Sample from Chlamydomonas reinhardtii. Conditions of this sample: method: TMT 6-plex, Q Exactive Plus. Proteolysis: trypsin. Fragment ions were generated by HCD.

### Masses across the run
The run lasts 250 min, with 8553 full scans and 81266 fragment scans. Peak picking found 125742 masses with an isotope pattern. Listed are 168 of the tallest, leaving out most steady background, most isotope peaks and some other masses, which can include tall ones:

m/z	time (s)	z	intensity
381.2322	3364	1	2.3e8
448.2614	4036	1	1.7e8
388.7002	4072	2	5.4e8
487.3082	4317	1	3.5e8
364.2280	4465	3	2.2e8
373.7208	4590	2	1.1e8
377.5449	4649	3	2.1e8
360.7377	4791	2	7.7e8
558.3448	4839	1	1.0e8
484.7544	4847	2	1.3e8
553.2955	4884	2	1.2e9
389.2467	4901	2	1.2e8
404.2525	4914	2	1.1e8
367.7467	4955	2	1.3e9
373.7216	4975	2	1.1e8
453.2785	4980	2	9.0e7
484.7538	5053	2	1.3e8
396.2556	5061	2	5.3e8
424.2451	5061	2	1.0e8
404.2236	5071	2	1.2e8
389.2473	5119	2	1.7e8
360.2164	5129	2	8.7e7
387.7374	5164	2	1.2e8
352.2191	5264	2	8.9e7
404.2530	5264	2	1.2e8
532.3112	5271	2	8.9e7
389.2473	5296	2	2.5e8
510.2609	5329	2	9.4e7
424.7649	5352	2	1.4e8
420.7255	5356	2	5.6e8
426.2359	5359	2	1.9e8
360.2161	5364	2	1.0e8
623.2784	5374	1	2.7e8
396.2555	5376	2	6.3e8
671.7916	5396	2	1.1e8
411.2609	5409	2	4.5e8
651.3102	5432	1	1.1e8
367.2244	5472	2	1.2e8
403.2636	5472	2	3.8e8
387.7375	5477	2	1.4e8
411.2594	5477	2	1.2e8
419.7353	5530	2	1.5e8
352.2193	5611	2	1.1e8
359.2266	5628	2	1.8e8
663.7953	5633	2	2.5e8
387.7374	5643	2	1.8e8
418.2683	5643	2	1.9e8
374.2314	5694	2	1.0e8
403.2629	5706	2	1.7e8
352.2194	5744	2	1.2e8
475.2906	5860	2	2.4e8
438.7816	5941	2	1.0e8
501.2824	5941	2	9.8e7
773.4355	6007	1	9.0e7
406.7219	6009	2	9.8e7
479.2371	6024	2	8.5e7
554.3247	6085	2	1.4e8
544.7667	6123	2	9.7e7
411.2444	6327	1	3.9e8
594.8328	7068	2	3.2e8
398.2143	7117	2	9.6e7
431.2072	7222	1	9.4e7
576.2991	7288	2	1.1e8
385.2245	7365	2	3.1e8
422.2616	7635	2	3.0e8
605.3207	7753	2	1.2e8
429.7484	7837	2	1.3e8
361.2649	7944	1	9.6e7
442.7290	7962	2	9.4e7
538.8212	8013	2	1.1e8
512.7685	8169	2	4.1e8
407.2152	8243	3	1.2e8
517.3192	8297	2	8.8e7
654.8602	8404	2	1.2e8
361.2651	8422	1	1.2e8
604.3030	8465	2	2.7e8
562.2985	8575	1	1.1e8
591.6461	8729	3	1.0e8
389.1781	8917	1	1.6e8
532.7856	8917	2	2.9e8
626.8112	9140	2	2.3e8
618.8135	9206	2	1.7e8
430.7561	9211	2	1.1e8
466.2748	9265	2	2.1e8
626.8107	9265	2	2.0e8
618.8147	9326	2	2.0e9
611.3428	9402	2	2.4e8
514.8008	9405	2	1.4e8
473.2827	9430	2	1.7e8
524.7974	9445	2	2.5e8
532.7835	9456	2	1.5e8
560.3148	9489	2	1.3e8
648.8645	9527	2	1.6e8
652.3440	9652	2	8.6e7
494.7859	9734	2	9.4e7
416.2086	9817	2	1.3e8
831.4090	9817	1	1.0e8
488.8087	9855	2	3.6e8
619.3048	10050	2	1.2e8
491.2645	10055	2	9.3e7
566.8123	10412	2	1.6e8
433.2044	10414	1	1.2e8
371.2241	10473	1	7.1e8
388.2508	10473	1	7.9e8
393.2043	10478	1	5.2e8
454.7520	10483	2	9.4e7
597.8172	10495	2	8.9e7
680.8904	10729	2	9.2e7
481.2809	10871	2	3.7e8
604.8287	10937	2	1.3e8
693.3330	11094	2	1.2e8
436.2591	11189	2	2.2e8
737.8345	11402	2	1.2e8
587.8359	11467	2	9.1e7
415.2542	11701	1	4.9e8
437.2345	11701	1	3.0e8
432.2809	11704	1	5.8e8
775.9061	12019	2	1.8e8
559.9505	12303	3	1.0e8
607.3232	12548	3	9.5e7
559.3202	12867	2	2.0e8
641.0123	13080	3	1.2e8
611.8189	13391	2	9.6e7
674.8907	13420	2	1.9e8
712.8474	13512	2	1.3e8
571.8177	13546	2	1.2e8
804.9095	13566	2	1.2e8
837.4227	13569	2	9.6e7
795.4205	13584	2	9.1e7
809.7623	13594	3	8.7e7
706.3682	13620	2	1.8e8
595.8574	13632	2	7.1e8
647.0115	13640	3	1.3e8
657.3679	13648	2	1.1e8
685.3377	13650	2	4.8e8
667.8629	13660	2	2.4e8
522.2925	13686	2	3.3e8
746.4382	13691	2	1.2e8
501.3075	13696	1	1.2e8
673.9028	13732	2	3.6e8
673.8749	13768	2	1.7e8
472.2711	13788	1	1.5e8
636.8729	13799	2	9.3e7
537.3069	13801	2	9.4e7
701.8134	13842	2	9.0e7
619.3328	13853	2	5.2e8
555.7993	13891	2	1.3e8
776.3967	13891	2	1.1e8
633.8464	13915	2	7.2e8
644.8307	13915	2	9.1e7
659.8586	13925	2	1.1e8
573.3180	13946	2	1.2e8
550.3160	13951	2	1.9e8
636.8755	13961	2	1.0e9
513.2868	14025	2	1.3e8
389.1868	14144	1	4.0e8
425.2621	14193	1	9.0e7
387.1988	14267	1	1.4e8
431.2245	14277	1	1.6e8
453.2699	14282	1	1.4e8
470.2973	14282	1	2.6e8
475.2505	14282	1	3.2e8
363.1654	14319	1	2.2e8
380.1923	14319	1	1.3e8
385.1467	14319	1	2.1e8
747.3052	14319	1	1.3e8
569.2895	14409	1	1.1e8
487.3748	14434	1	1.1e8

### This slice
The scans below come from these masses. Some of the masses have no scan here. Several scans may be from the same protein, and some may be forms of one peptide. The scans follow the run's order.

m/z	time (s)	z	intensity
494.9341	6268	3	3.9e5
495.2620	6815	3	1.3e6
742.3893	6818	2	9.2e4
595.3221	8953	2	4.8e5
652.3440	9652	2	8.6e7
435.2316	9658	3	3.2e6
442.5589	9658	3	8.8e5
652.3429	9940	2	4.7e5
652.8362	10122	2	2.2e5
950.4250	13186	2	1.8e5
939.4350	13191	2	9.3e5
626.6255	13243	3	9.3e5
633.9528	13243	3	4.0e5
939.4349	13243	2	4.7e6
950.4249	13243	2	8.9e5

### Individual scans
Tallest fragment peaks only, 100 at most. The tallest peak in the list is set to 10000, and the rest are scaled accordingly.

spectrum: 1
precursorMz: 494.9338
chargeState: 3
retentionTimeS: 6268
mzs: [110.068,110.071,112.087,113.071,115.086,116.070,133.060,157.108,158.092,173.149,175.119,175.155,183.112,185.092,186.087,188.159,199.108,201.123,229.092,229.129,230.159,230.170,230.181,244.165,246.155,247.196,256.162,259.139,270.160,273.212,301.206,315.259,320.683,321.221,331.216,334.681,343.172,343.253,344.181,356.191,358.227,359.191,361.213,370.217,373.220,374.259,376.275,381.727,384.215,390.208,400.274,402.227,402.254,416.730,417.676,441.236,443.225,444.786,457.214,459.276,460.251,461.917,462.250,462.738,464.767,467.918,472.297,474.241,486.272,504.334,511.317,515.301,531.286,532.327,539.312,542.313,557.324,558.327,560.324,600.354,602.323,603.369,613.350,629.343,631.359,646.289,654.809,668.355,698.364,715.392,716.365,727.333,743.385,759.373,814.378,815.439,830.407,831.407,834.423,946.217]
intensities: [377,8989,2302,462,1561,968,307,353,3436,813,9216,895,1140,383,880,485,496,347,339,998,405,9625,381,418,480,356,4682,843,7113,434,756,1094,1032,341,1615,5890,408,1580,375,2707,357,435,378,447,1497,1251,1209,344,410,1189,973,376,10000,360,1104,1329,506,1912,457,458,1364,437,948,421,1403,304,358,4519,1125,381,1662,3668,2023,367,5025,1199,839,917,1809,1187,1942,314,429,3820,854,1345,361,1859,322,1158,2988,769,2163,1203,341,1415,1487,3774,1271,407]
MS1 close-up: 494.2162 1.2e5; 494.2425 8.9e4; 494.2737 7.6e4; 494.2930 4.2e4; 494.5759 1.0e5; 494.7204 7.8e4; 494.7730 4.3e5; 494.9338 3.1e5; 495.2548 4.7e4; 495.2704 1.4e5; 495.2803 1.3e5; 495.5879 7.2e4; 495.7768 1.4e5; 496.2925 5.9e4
Top hit: [TMT6plex]-TAHEVNAASPTR (99%)
Fragment annotation: imm. H = 110.071; imm. R-17 = 112.087; y1-18 = 157.108; y1-17 = 158.092; y1 = 175.119; internal-SP = 185.092; internal-NA = 186.087; internal-PT = 199.108; whole tag = 230.170; y2-17 = 259.139; b3(2+) = 270.160; b1 = 331.216; b4(2+) = 334.681; y3-17 = 356.191; y3 = 373.220; a2 = 374.259; b5(2+) = 384.215; b2 = 402.254; b6(2+) = 441.236; y4-17 = 443.225; y4 = 460.251; a3 = 511.317; y5 = 531.286; b3 = 539.312; y6 = 602.323; b4 = 668.355; y7 = 716.365; y8 = 815.439

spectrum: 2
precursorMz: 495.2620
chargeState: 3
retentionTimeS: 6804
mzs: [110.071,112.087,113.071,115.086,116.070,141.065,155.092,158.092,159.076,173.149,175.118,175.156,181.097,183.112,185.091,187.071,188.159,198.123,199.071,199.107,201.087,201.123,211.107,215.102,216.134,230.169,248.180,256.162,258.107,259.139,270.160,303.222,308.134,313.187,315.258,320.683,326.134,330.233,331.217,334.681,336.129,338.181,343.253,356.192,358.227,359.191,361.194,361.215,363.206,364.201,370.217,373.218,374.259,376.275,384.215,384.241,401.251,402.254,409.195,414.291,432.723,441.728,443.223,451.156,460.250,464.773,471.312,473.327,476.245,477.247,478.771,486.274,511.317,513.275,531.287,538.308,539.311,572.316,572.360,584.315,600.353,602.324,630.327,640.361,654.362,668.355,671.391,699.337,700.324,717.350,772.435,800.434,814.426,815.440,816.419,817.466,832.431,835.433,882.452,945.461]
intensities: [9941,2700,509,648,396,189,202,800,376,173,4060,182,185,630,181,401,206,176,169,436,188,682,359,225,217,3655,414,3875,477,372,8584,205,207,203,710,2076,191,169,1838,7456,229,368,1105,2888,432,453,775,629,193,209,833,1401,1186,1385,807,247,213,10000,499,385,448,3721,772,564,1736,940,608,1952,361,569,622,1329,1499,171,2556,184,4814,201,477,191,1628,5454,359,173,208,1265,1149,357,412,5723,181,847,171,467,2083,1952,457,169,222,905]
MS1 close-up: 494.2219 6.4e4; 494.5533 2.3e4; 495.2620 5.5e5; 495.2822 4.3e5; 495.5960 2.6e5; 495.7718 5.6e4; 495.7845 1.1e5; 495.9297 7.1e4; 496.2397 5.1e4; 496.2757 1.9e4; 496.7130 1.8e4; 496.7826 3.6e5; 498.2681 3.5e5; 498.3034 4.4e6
Against scan 1, this peptide measures about 0.98 Da heavier. Recurring here: scan 1's b4, b4(2+), b5(2+), y1, y3, y4, y5 and y6. Moved by the same mass, divided by the ion's charge: scan 1's b6(2+) to 441.728, y7 to 717.350, y8 to 816.419.
Top hit: [TMT6plex]-TAHEVN[Deamidated]AASPTR (99%)
Fragment annotation: imm. H = 110.071; imm. R-17 = 112.087; internal-AS-18 = 141.065; y1-17 = 158.092; internal-AS = 159.076; y1 = 175.118; internal-PT-18 = 181.097; internal-SP = 185.091; internal-N[Deamidated]A = 187.071; internal-PT = 199.107; internal-VN[Deamidated] = 215.102; whole tag = 230.169; internal-N[Deamidated]AA = 258.107; y2-17 = 259.139; b3(2+) = 270.160; a1 = 303.222; b1 = 331.217; b4(2+) = 334.681; y3-17 = 356.192; y3 = 373.218; a2 = 374.259; b5(2+) = 384.215; b2-18 = 384.241; b2 = 402.254; b6-18(2+) = 432.723; b6(2+) = 441.728; y4-17 = 443.223; y4 = 460.250; b7(2+) = 477.247; a3 = 511.317; y5-18 = 513.275; y5 = 531.287; b3 = 539.311; y6-18 = 584.315; y6 = 602.324; a4 = 640.361; b4 = 668.355; y7-18 = 699.337; y7-17 = 700.324; y7 = 717.350; y8 = 816.419; b6 = 882.452; y9 = 945.461

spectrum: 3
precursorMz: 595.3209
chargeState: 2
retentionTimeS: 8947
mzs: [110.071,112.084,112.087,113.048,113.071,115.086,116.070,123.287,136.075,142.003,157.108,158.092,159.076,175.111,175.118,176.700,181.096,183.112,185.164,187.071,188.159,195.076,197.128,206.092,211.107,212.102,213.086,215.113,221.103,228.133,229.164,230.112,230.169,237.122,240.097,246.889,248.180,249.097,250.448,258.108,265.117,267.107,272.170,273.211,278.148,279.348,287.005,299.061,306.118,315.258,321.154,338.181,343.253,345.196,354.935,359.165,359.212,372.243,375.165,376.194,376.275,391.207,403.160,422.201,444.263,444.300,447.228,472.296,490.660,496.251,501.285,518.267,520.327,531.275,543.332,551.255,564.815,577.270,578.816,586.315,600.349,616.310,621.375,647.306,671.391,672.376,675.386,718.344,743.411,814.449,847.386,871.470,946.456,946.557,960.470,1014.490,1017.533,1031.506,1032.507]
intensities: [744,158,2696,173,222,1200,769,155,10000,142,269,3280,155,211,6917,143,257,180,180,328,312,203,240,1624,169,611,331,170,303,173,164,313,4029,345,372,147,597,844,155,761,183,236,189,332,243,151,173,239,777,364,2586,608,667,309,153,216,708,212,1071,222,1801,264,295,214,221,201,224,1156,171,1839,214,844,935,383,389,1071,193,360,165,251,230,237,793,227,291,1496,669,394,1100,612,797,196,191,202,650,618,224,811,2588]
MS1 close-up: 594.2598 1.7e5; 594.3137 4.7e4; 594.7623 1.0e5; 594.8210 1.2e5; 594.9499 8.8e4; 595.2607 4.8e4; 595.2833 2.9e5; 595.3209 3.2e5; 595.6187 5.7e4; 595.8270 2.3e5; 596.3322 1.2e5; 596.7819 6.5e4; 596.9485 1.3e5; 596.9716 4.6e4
Top hit: [TMT6plex]-LEAEAAGSGR (99%)
Fragment annotation: imm. R-17 = 112.087; y1-18 = 157.108; y1-17 = 158.092; y1 = 175.118; y2-17 = 215.113; whole tag = 230.169; a1 = 315.258; b1 = 343.253; y4-17 = 359.165; y4 = 376.194; a2 = 444.300; y5 = 447.228; b2 = 472.296; y6 = 518.267; b3 = 543.332; precursor-18(2+) = 586.315; y7 = 647.306; b4 = 672.376; y8 = 718.344; b5 = 743.411; b6 = 814.449; y9 = 847.386; b7 = 871.470

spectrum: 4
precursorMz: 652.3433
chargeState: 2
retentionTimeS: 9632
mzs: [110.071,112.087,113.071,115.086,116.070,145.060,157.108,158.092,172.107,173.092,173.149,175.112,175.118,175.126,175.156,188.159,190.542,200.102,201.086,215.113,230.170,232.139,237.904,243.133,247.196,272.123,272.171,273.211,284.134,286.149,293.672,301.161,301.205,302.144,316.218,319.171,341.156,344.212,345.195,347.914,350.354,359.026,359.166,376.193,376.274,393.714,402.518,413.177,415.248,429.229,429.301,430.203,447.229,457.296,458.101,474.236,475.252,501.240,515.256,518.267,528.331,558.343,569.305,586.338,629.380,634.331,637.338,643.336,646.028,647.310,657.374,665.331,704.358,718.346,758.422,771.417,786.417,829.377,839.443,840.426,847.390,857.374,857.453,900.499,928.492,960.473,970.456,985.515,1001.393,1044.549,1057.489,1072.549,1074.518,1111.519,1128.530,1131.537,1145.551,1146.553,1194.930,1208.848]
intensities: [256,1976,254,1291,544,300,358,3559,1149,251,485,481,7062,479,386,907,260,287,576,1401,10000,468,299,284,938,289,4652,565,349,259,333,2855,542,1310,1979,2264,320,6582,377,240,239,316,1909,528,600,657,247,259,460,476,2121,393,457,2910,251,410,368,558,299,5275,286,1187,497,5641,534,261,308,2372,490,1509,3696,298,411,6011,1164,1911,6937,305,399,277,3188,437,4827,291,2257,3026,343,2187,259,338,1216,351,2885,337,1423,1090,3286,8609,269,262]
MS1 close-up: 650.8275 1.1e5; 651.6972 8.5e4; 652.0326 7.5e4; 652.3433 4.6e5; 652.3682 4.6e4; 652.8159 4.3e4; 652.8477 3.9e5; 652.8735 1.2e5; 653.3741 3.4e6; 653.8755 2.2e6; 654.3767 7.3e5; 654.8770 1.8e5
Compared with scan 3, the neutral mass is about 114.04 Da heavier. The peaks in common include scan 3's y1, y4, y5, y6, y7, y8 and y9. Shifted by that mass: scan 3's b1 to 457.296 (b2 here), b2 to 586.338 (b3 here), b3 to 657.374 (b4 here), b4 to 786.417 (b5 here), b5 to 857.453 (b6 here).
Top hit: [TMT6plex]-NLEAEAAGSGR (99%)
Fragment annotation: imm. R-17 = 112.087; internal-GS = 145.060; y1-18 = 157.108; y1-17 = 158.092; internal-EA-28 = 173.092; y1 = 175.118; internal-AAG = 200.102; internal-EA = 201.086; y2-17 = 215.113; whole tag = 230.170; y2 = 232.139; internal-LE = 243.133; internal-AEA = 272.123; y3-18 = 301.161; y3-17 = 302.144; a1 = 316.218; y3 = 319.171; b1 = 344.212; y4-17 = 359.166; y4 = 376.193; a2 = 429.301; y5-17 = 430.203; y5 = 447.229; b2 = 457.296; y6-17 = 501.240; y6 = 518.267; a3 = 558.343; b3 = 586.338; a4 = 629.380; precursor-18(2+) = 643.336; y7 = 647.310; b4 = 657.374; y8 = 718.346; a5 = 758.422; b5 = 786.417; y9-18 = 829.377; b6-18 = 839.443; b6-17 = 840.426; y9 = 847.390; b6 = 857.453; a7 = 900.499; b7 = 928.492; y10 = 960.473; b8 = 985.515; a9 = 1044.549; b9 = 1072.549

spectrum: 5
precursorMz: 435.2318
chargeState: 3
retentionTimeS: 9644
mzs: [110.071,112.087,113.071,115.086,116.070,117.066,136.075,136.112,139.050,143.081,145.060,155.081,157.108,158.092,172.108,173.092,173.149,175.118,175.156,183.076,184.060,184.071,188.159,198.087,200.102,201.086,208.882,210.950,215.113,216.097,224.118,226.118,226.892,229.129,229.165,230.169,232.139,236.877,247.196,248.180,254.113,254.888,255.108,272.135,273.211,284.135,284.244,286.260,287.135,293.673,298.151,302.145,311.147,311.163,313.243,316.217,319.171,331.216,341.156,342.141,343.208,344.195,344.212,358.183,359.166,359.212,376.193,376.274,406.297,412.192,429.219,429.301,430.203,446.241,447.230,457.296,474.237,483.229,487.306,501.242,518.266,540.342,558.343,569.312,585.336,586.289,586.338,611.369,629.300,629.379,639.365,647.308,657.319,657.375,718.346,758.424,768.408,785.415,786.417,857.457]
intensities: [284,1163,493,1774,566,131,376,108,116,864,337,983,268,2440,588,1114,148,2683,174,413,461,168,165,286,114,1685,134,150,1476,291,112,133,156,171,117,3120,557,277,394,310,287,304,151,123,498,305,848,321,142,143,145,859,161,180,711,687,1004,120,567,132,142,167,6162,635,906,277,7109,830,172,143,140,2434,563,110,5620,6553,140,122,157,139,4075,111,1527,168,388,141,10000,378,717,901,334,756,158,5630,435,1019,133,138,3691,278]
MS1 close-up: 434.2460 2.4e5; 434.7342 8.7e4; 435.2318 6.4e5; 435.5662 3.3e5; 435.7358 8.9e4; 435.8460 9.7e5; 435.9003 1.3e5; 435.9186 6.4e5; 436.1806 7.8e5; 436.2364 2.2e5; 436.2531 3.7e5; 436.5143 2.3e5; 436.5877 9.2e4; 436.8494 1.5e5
Same neutral mass as scan 4, in a different charge state and at about the same time. Recurring here: that scan's y1, y2, y3, y4, y5, y6, y7 and y8.
Top hit: [TMT6plex]-NLEAEAAGSGR (99%)
Fragment annotation: imm. R-17 = 112.087; internal-AA-28 = 115.086; internal-GS-28 = 117.066; internal-AA = 143.081; internal-GS = 145.060; y1-18 = 157.108; y1-17 = 158.092; internal-EA-28 = 173.092; y1 = 175.118; internal-EA-18 = 183.076; internal-AGS-18 = 198.087; internal-AAG = 200.102; internal-EA = 201.086; y2-17 = 215.113; internal-AGS = 216.097; y5(2+) = 224.118; whole tag = 230.169; y2 = 232.139; internal-AAGS = 287.135; y3-17 = 302.145; a1 = 316.217; y3 = 319.171; b1 = 344.212; y4-18 = 358.183; y4-17 = 359.166; y4 = 376.193; y5-18 = 429.219; a2 = 429.301; y5-17 = 430.203; y5 = 447.230; b2 = 457.296; y6-17 = 501.242; y6 = 518.266; a3 = 558.343; b3-17 = 569.312; b3 = 586.338; y7-18 = 629.300; a4 = 629.379; b4-18 = 639.365; y7 = 647.308; b4 = 657.375; y8 = 718.346; a5 = 758.424; b5-18 = 768.408; b5 = 786.417; b6 = 857.457

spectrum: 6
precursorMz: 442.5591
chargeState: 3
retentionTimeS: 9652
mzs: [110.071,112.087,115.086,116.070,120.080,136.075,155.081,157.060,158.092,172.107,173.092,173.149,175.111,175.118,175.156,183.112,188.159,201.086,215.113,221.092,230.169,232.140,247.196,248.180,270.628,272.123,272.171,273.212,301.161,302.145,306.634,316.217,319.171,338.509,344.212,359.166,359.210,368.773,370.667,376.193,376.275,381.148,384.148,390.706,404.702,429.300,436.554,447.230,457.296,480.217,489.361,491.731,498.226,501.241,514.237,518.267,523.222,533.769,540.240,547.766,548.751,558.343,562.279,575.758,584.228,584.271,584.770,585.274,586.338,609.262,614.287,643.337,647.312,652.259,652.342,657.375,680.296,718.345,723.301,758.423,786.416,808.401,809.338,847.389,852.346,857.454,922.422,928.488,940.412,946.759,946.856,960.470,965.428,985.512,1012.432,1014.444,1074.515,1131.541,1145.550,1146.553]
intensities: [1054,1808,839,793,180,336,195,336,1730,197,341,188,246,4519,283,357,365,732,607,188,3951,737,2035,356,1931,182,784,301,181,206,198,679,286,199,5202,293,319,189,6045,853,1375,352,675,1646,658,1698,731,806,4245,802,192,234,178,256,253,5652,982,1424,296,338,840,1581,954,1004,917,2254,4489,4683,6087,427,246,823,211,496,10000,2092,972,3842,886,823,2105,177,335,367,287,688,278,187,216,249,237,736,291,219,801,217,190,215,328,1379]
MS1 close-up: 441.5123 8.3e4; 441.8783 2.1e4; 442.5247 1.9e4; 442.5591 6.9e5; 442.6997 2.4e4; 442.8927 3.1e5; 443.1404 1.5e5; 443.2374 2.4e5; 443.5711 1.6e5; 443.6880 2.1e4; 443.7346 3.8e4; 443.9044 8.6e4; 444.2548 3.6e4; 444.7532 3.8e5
Against scan 5, the neutral mass is about 21.98 Da heavier. The peaks in common include scan 5's b3, b4, y1, y2, y3, y4, y5 and y6. Moved by the same mass: scan 5's b5 to 808.401.
Top hit: [TMT6plex]-NLEAEAAGSGR plus a sodium ion in place of a proton (+21.982 Da), site not determined (90%)
Fragment annotation: imm. R-17 = 112.087; y1-17 = 158.092; internal-EA-28 = 173.092; y1 = 175.118; internal-EA = 201.086; y2-17 = 215.113; whole tag = 230.169; y2 = 232.140; y3-18 = 301.161; y3-17 = 302.145; a1 = 316.217; y3 = 319.171; b1 = 344.212; y4-17 = 359.166; y8(2+) = 370.667; y4 = 376.193; a2 = 429.300; precursor-18(3+) = 436.554; y5 = 447.230; b2 = 457.296; y10(2+) = 491.731; y6-17 = 501.241; y6 = 518.267; a3 = 558.343; b3 = 586.338; y7-17 = 652.259; b4 = 657.375; y8-17 = 723.301; b5 = 808.401; y9-17 = 852.346; y10-17 = 965.428

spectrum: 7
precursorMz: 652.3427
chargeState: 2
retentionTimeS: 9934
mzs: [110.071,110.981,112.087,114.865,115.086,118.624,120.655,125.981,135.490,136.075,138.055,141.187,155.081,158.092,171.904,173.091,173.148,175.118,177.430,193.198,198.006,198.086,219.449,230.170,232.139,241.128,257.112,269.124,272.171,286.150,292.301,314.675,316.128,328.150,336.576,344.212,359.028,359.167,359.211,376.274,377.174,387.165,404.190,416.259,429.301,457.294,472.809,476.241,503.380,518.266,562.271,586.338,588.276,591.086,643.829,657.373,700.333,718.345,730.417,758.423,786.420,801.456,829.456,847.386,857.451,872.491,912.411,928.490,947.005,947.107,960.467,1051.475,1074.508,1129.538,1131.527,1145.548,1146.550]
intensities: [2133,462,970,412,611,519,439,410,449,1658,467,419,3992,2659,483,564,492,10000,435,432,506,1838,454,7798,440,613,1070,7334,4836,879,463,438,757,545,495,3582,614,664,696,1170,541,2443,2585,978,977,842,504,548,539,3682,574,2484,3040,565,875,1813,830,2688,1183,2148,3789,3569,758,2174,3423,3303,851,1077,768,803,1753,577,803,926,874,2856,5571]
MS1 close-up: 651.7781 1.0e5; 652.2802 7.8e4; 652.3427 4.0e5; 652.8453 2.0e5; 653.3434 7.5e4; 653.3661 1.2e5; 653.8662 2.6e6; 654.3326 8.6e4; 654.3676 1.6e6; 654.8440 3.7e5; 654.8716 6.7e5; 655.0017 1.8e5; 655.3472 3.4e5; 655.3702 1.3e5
Same precursor as scan 4, but 5 min later. The peaks in common include that scan's b6, b7, y1, y2, y6, y8, y9 and y10.
Top hit: [TMT6plex]-NLEAEAAGSGR (99%)
Fragment annotation: imm. R-17 = 112.087; y1-17 = 158.092; y1 = 175.118; whole tag = 230.170; y2 = 232.139; b1 = 344.212; y4-17 = 359.167; a2 = 429.301; b2 = 457.294; y6 = 518.266; b3 = 586.338; precursor-17(2+) = 643.829; b4 = 657.373; y8-18 = 700.333; y8 = 718.345; a5 = 758.423; b5 = 786.420; a6 = 829.456; y9 = 847.386; b6 = 857.451; b7 = 928.490; y10 = 960.467

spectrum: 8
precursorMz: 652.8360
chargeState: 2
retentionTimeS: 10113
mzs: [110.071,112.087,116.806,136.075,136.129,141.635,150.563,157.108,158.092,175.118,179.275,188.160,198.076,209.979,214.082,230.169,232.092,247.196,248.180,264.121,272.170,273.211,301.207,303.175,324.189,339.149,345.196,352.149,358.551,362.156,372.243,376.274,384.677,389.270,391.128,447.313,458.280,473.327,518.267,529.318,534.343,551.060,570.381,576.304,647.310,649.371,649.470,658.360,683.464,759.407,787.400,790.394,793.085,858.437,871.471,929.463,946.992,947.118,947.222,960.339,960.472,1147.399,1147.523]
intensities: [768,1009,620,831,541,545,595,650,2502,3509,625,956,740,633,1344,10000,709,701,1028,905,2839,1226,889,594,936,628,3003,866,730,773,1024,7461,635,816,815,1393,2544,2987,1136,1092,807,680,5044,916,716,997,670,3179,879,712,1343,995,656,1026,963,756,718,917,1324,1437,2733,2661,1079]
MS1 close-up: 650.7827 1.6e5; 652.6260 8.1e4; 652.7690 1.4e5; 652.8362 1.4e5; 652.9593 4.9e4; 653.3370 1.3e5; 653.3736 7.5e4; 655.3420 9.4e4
Compared with scan 5, this peptide measures about 0.98 Da heavier. Recurring here: scan 5's y1, y6 and y7. Moved by the same mass: scan 5's b1 to 345.196, b2 to 458.280, b4 to 658.360, b5 to 787.400, b6 to 858.437.
Top hit: [TMT6plex]-N[Deamidated]LEAEAAGSGR (98%)
Fragment annotation: imm. R-17 = 112.087; y1-18 = 157.108; y1-17 = 158.092; y1 = 175.118; whole tag = 230.169; b1 = 345.196; b2 = 458.280; y6 = 518.267; y7 = 647.310; b4 = 658.360; a5 = 759.407; b5 = 787.400; b6 = 858.437; y10 = 960.472

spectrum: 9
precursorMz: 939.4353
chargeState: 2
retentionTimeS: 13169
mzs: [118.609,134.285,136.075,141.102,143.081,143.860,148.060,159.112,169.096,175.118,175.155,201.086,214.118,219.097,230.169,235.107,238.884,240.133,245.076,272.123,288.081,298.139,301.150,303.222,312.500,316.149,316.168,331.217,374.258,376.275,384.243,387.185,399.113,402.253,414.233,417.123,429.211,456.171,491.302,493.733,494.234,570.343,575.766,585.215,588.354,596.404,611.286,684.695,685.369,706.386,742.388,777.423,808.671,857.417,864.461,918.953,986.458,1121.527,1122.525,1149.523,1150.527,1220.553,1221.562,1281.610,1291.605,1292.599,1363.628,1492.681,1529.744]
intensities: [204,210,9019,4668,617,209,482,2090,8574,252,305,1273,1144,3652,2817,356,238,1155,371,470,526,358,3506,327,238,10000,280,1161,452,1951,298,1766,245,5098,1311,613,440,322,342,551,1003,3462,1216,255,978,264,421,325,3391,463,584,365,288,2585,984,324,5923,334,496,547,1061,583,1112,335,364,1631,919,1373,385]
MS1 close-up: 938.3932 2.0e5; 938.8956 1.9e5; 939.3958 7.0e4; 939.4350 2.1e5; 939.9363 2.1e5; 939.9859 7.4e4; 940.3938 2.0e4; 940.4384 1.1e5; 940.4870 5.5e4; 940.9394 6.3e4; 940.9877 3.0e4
Top hit: [TMT6plex]-TAPADGDEYAAAEAPAE (99%)
Fragment annotation: imm. Y = 136.075; internal-AP-28 = 141.102; internal-AA = 143.081; y1 = 148.060; internal-AP = 169.096; y2-18 = 201.086; internal-AAA = 214.118; y2 = 219.097; whole tag = 230.169; internal-YA = 235.107; internal-APA = 240.133; internal-DE = 245.076; internal-AAE = 272.123; internal-DGD = 288.081; y3-18 = 298.139; a1 = 303.222; y3 = 316.149; b1 = 331.217; a2 = 374.258; b2-18 = 384.243; y4 = 387.185; b2 = 402.253; internal-DGDE = 417.123; internal-PADGD = 456.171; b4 = 570.343; internal-PADGDE = 585.215; b5 = 685.369; b6 = 742.388; b7 = 857.417; b8 = 986.458; a9 = 1121.527; b9 = 1149.523; b10 = 1220.553; b11 = 1291.605

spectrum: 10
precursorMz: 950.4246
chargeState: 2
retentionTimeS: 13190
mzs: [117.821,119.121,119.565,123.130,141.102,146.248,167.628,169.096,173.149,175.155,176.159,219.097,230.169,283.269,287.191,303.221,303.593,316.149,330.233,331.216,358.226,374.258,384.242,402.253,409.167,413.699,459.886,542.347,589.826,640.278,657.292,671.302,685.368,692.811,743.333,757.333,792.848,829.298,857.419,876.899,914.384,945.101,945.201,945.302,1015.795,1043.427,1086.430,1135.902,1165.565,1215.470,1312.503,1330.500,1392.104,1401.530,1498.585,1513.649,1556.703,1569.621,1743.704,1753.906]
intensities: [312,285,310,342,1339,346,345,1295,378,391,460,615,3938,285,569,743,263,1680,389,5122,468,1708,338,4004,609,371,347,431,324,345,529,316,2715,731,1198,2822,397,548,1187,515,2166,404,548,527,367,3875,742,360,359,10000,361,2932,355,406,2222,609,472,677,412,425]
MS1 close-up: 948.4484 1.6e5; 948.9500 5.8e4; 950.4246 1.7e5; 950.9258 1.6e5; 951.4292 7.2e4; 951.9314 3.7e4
Against scan 9, the neutral mass is about 21.98 Da heavier. Shared peaks include that scan's b1, b2, b5, b7, y2 and y3.
Top hit: [TMT6plex]-TAPADGDEYAAAEAPAE, carrying a sodium ion in place of a proton (+21.982 Da) at an undetermined site (90%)
Fragment annotation: internal-AP-28 = 141.102; internal-AP = 169.096; y2 = 219.097; whole tag = 230.169; a1 = 303.221; y3 = 316.149; b1 = 331.216; a2 = 374.258; b2-18 = 384.242; b2 = 402.253; b5 = 685.368; b7 = 857.419; y9 = 914.384; y10 = 1043.427; y12 = 1215.470; y13 = 1330.500; y14 = 1401.530; y15 = 1498.585; b13 = 1513.649; y16 = 1569.621

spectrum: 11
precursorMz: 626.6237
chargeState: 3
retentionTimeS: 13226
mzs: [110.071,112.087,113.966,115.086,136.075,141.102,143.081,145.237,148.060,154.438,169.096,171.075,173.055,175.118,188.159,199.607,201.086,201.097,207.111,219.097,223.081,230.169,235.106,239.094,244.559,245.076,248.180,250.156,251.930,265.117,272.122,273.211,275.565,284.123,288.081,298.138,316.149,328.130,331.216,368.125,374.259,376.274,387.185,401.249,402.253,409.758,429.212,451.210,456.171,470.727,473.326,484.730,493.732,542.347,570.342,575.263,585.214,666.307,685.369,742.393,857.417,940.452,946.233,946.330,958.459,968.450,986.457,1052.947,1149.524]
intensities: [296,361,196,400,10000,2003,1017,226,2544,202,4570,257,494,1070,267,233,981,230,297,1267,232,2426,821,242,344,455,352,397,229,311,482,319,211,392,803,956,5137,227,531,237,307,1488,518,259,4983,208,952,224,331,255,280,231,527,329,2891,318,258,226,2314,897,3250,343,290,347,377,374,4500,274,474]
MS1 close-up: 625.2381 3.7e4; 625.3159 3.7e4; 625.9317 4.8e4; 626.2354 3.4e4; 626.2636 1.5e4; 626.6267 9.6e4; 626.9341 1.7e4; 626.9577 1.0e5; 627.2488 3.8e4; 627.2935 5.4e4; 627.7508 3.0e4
Same neutral mass as scan 9, at another charge. The peaks in common include that scan's b6, b7, b8, b9, y1, y2, y3 and y4.
Top hit: [TMT6plex]-TAPADGDEYAAAEAPAE (99%)
Fragment annotation: internal-AA-28 = 115.086; imm. Y = 136.075; internal-AP-28 = 141.102; internal-AA = 143.081; y1 = 148.060; internal-AP = 169.096; internal-DG = 173.055; y2-18 = 201.086; internal-YA-28 = 207.111; y2 = 219.097; whole tag = 230.169; internal-YA = 235.106; internal-DE = 245.076; internal-AAE = 272.122; internal-PAD = 284.123; internal-DGD = 288.081; y3-18 = 298.138; y3 = 316.149; b1 = 331.216; a2 = 374.259; y4 = 387.185; b2 = 402.253; internal-PADGD = 456.171; a4 = 542.347; b4 = 570.342; internal-PADGDE = 585.214; b5 = 685.369; b6 = 742.393; b7 = 857.417; a8 = 958.459; b8-18 = 968.450; b8 = 986.457; b9 = 1149.524

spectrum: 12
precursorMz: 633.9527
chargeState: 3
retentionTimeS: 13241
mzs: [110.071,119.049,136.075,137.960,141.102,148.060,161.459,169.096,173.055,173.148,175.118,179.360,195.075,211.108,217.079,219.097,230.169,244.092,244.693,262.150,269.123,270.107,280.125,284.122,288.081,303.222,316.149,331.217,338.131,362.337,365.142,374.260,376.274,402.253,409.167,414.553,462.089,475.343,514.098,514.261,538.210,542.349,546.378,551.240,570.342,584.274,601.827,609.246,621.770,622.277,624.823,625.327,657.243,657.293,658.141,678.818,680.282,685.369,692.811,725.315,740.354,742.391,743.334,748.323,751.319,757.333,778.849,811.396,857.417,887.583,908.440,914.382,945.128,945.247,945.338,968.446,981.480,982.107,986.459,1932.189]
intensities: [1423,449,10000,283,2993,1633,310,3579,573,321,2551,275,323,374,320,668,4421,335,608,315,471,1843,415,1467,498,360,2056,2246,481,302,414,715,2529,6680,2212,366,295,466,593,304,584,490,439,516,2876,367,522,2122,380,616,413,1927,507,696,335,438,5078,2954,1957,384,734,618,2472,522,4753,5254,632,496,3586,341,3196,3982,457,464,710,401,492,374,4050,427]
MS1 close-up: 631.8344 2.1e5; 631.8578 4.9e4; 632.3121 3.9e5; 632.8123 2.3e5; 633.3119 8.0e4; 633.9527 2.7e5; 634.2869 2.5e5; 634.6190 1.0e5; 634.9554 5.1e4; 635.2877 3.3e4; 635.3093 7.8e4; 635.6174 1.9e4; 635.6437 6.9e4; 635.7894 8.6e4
Same neutral mass as scan 10, at another charge. Shared peaks include that scan's b1, b2, b5, b7, y2, y3 and y9.
Top hit: [TMT6plex]-TAPADGDEYAAAEAPAE and a sodium ion in place of a proton (+21.982 Da), position not fixed by the fragments (90%)
Fragment annotation: imm. Y = 136.075; internal-AP-28 = 141.102; y1 = 148.060; internal-AP = 169.096; internal-DG = 173.055; y2 = 219.097; whole tag = 230.169; internal-ADG = 244.092; internal-PAD = 284.122; internal-DGD = 288.081; a1 = 303.222; y3 = 316.149; b1 = 331.217; internal-AAAE[Cation:Na] = 365.142; a2 = 374.260; b2 = 402.253; y5 = 538.210; a4 = 542.349; b4 = 570.342; y6 = 609.246; y7 = 680.282; b5 = 685.369; b6 = 742.391; y8 = 751.319; b7 = 857.417; y9 = 914.382; b8-18 = 968.446; b8 = 986.459

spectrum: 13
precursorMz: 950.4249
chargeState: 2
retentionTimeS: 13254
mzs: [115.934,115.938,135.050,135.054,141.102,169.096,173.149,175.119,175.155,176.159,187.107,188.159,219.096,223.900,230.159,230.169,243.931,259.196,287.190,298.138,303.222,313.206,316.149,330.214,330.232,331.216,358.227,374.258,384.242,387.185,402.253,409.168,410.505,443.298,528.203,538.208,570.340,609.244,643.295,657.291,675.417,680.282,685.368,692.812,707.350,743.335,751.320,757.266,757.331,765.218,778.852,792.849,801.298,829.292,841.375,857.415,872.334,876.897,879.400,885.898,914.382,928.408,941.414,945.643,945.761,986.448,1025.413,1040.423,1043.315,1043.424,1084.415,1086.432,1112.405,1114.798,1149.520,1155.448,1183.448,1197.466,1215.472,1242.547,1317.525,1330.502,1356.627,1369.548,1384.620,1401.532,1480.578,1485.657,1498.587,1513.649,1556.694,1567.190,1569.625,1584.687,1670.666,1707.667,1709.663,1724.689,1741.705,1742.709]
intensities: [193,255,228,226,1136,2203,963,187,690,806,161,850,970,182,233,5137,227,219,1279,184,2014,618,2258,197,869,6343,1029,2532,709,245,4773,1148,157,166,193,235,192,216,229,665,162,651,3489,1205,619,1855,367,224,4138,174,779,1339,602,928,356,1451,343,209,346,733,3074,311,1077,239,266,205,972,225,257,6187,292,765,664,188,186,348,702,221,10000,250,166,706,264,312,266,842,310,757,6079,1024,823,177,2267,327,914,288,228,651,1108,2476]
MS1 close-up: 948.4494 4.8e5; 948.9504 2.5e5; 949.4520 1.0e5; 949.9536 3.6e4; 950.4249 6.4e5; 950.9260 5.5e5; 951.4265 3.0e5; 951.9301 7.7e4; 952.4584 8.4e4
Same precursor as scan 10. Shared peaks include scan 10's y3, y9, y10, y12, y13, y14, y15 and y16.
Top hit: [TMT6plex]-TAPADGDEYAAAEAPAE, carrying a sodium ion in place of a proton (+21.982 Da) at an undetermined site (90%)
Fragment annotation: internal-AP-28 = 141.102; internal-AP = 169.096; y2 = 219.096; whole tag = 230.169; y3-18 = 298.138; a1 = 303.222; y3 = 316.149; b1 = 331.216; a2 = 374.258; b2-18 = 384.242; y4 = 387.185; b2 = 402.253; y5 = 538.208; b4 = 570.340; y6 = 609.244; y7 = 680.282; b5 = 685.368; y8 = 751.320; b7 = 857.415; y9 = 914.382; precursor-18(2+) = 941.414; y10-18 = 1025.413; y10 = 1043.424; b9 = 1149.520; y12-18 = 1197.466; y12 = 1215.472; y13 = 1330.502; y14 = 1401.532; y15-18 = 1480.578; a13 = 1485.657; y15 = 1498.587; b13 = 1513.649; a14 = 1556.694; y16 = 1569.625; b14 = 1584.687

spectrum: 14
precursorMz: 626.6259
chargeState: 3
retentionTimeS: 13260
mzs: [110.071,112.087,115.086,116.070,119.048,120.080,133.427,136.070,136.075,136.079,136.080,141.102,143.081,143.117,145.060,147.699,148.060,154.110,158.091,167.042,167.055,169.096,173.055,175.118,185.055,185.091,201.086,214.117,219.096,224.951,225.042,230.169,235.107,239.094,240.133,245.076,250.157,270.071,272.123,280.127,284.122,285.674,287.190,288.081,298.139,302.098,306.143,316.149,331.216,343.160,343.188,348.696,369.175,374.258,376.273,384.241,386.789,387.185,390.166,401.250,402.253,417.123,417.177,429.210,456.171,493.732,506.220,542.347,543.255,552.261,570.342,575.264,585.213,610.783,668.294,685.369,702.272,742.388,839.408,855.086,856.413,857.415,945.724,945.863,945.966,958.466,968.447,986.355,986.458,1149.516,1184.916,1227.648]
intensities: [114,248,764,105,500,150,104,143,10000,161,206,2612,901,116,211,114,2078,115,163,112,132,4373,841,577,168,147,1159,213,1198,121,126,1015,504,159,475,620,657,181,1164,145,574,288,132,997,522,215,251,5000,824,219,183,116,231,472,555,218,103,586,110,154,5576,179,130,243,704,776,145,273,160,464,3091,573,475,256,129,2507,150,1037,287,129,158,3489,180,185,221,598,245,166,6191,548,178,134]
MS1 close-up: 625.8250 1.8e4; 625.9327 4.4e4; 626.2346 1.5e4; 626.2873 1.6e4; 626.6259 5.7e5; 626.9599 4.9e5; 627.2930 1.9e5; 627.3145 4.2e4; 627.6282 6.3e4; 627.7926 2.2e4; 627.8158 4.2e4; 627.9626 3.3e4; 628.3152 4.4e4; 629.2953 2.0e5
The same neutral mass as scan 9, in a different charge state, but 2 min later. Shared peaks include that scan's b6, b7, b8, b9, y1, y2, y3 and y4.
Top hit: [TMT6plex]-TAPADGDEYAAAEAPAE (99%)
Fragment annotation: internal-AA-28 = 115.086; imm. Y = 136.075; internal-AP-28 = 141.102; internal-AA = 143.081; internal-DG-28 = 145.060; y1 = 148.060; internal-AP = 169.096; internal-DG = 173.055; y2-18 = 201.086; internal-AAA = 214.117; y2 = 219.096; whole tag = 230.169; internal-YA = 235.107; internal-APA = 240.133; internal-DE = 245.076; internal-AAE = 272.123; internal-PAD = 284.122; internal-DGD = 288.081; y3-18 = 298.139; internal-GDE = 302.098; internal-YAA = 306.143; y3 = 316.149; b1 = 331.216; internal-AAAE = 343.160; y4-18 = 369.175; a2 = 374.258; b2-18 = 384.241; y4 = 387.185; b2 = 402.253; internal-DGDE = 417.123; internal-PADGD = 456.171; a4 = 542.347; b4 = 570.342; internal-PADGDE = 585.213; b5 = 685.369; b6 = 742.388; b7-18 = 839.408; b7 = 857.415; a8 = 958.466; b8-18 = 968.447; b8 = 986.458; b9 = 1149.516

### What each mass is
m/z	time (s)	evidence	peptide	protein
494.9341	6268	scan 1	[TMT6plex]-TAHEVNAASPTR	CFAP77
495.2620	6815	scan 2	[TMT6plex]-TAHEVN[Deamidated]AASPTR	CFAP77
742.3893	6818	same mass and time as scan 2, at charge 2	[TMT6plex]-TAHEVN[Deamidated]AASPTR	CFAP77
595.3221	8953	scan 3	[TMT6plex]-LEAEAAGSGR	CFAP77
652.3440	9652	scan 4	[TMT6plex]-NLEAEAAGSGR	CFAP77
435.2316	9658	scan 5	[TMT6plex]-NLEAEAAGSGR	CFAP77
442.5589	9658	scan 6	[TMT6plex]-NLEAEAAGSGR, carrying a sodium ion in place of a proton (+21.982 Da) at an undetermined site	CFAP77
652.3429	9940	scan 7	[TMT6plex]-NLEAEAAGSGR	CFAP77
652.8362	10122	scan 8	[TMT6plex]-N[Deamidated]LEAEAAGSGR	CFAP77
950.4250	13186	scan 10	[TMT6plex]-TAPADGDEYAAAEAPAE, carrying a sodium ion in place of a proton (+21.982 Da) at an undetermined site	CFAP77
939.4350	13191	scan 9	[TMT6plex]-TAPADGDEYAAAEAPAE	CFAP77
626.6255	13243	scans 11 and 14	[TMT6plex]-TAPADGDEYAAAEAPAE	CFAP77
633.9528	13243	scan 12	[TMT6plex]-TAPADGDEYAAAEAPAE + a sodium ion in place of a proton (+21.982 Da) (site open)	CFAP77
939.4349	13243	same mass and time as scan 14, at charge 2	[TMT6plex]-TAPADGDEYAAAEAPAE	CFAP77
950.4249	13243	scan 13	[TMT6plex]-TAPADGDEYAAAEAPAE plus a sodium ion in place of a proton (+21.982 Da), site not determined	CFAP77

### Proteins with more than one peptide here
- Scans 1, 2, 3, 4, 5, 6, 7, 8, 9, 10, 11, 12, 13 and 14: 4 peptides of Cilia- and flagella-associated protein 77 (CFAP77, A8IB22). These scans cover residues 121-132, 186-196 and 254-270 of its 270 residues.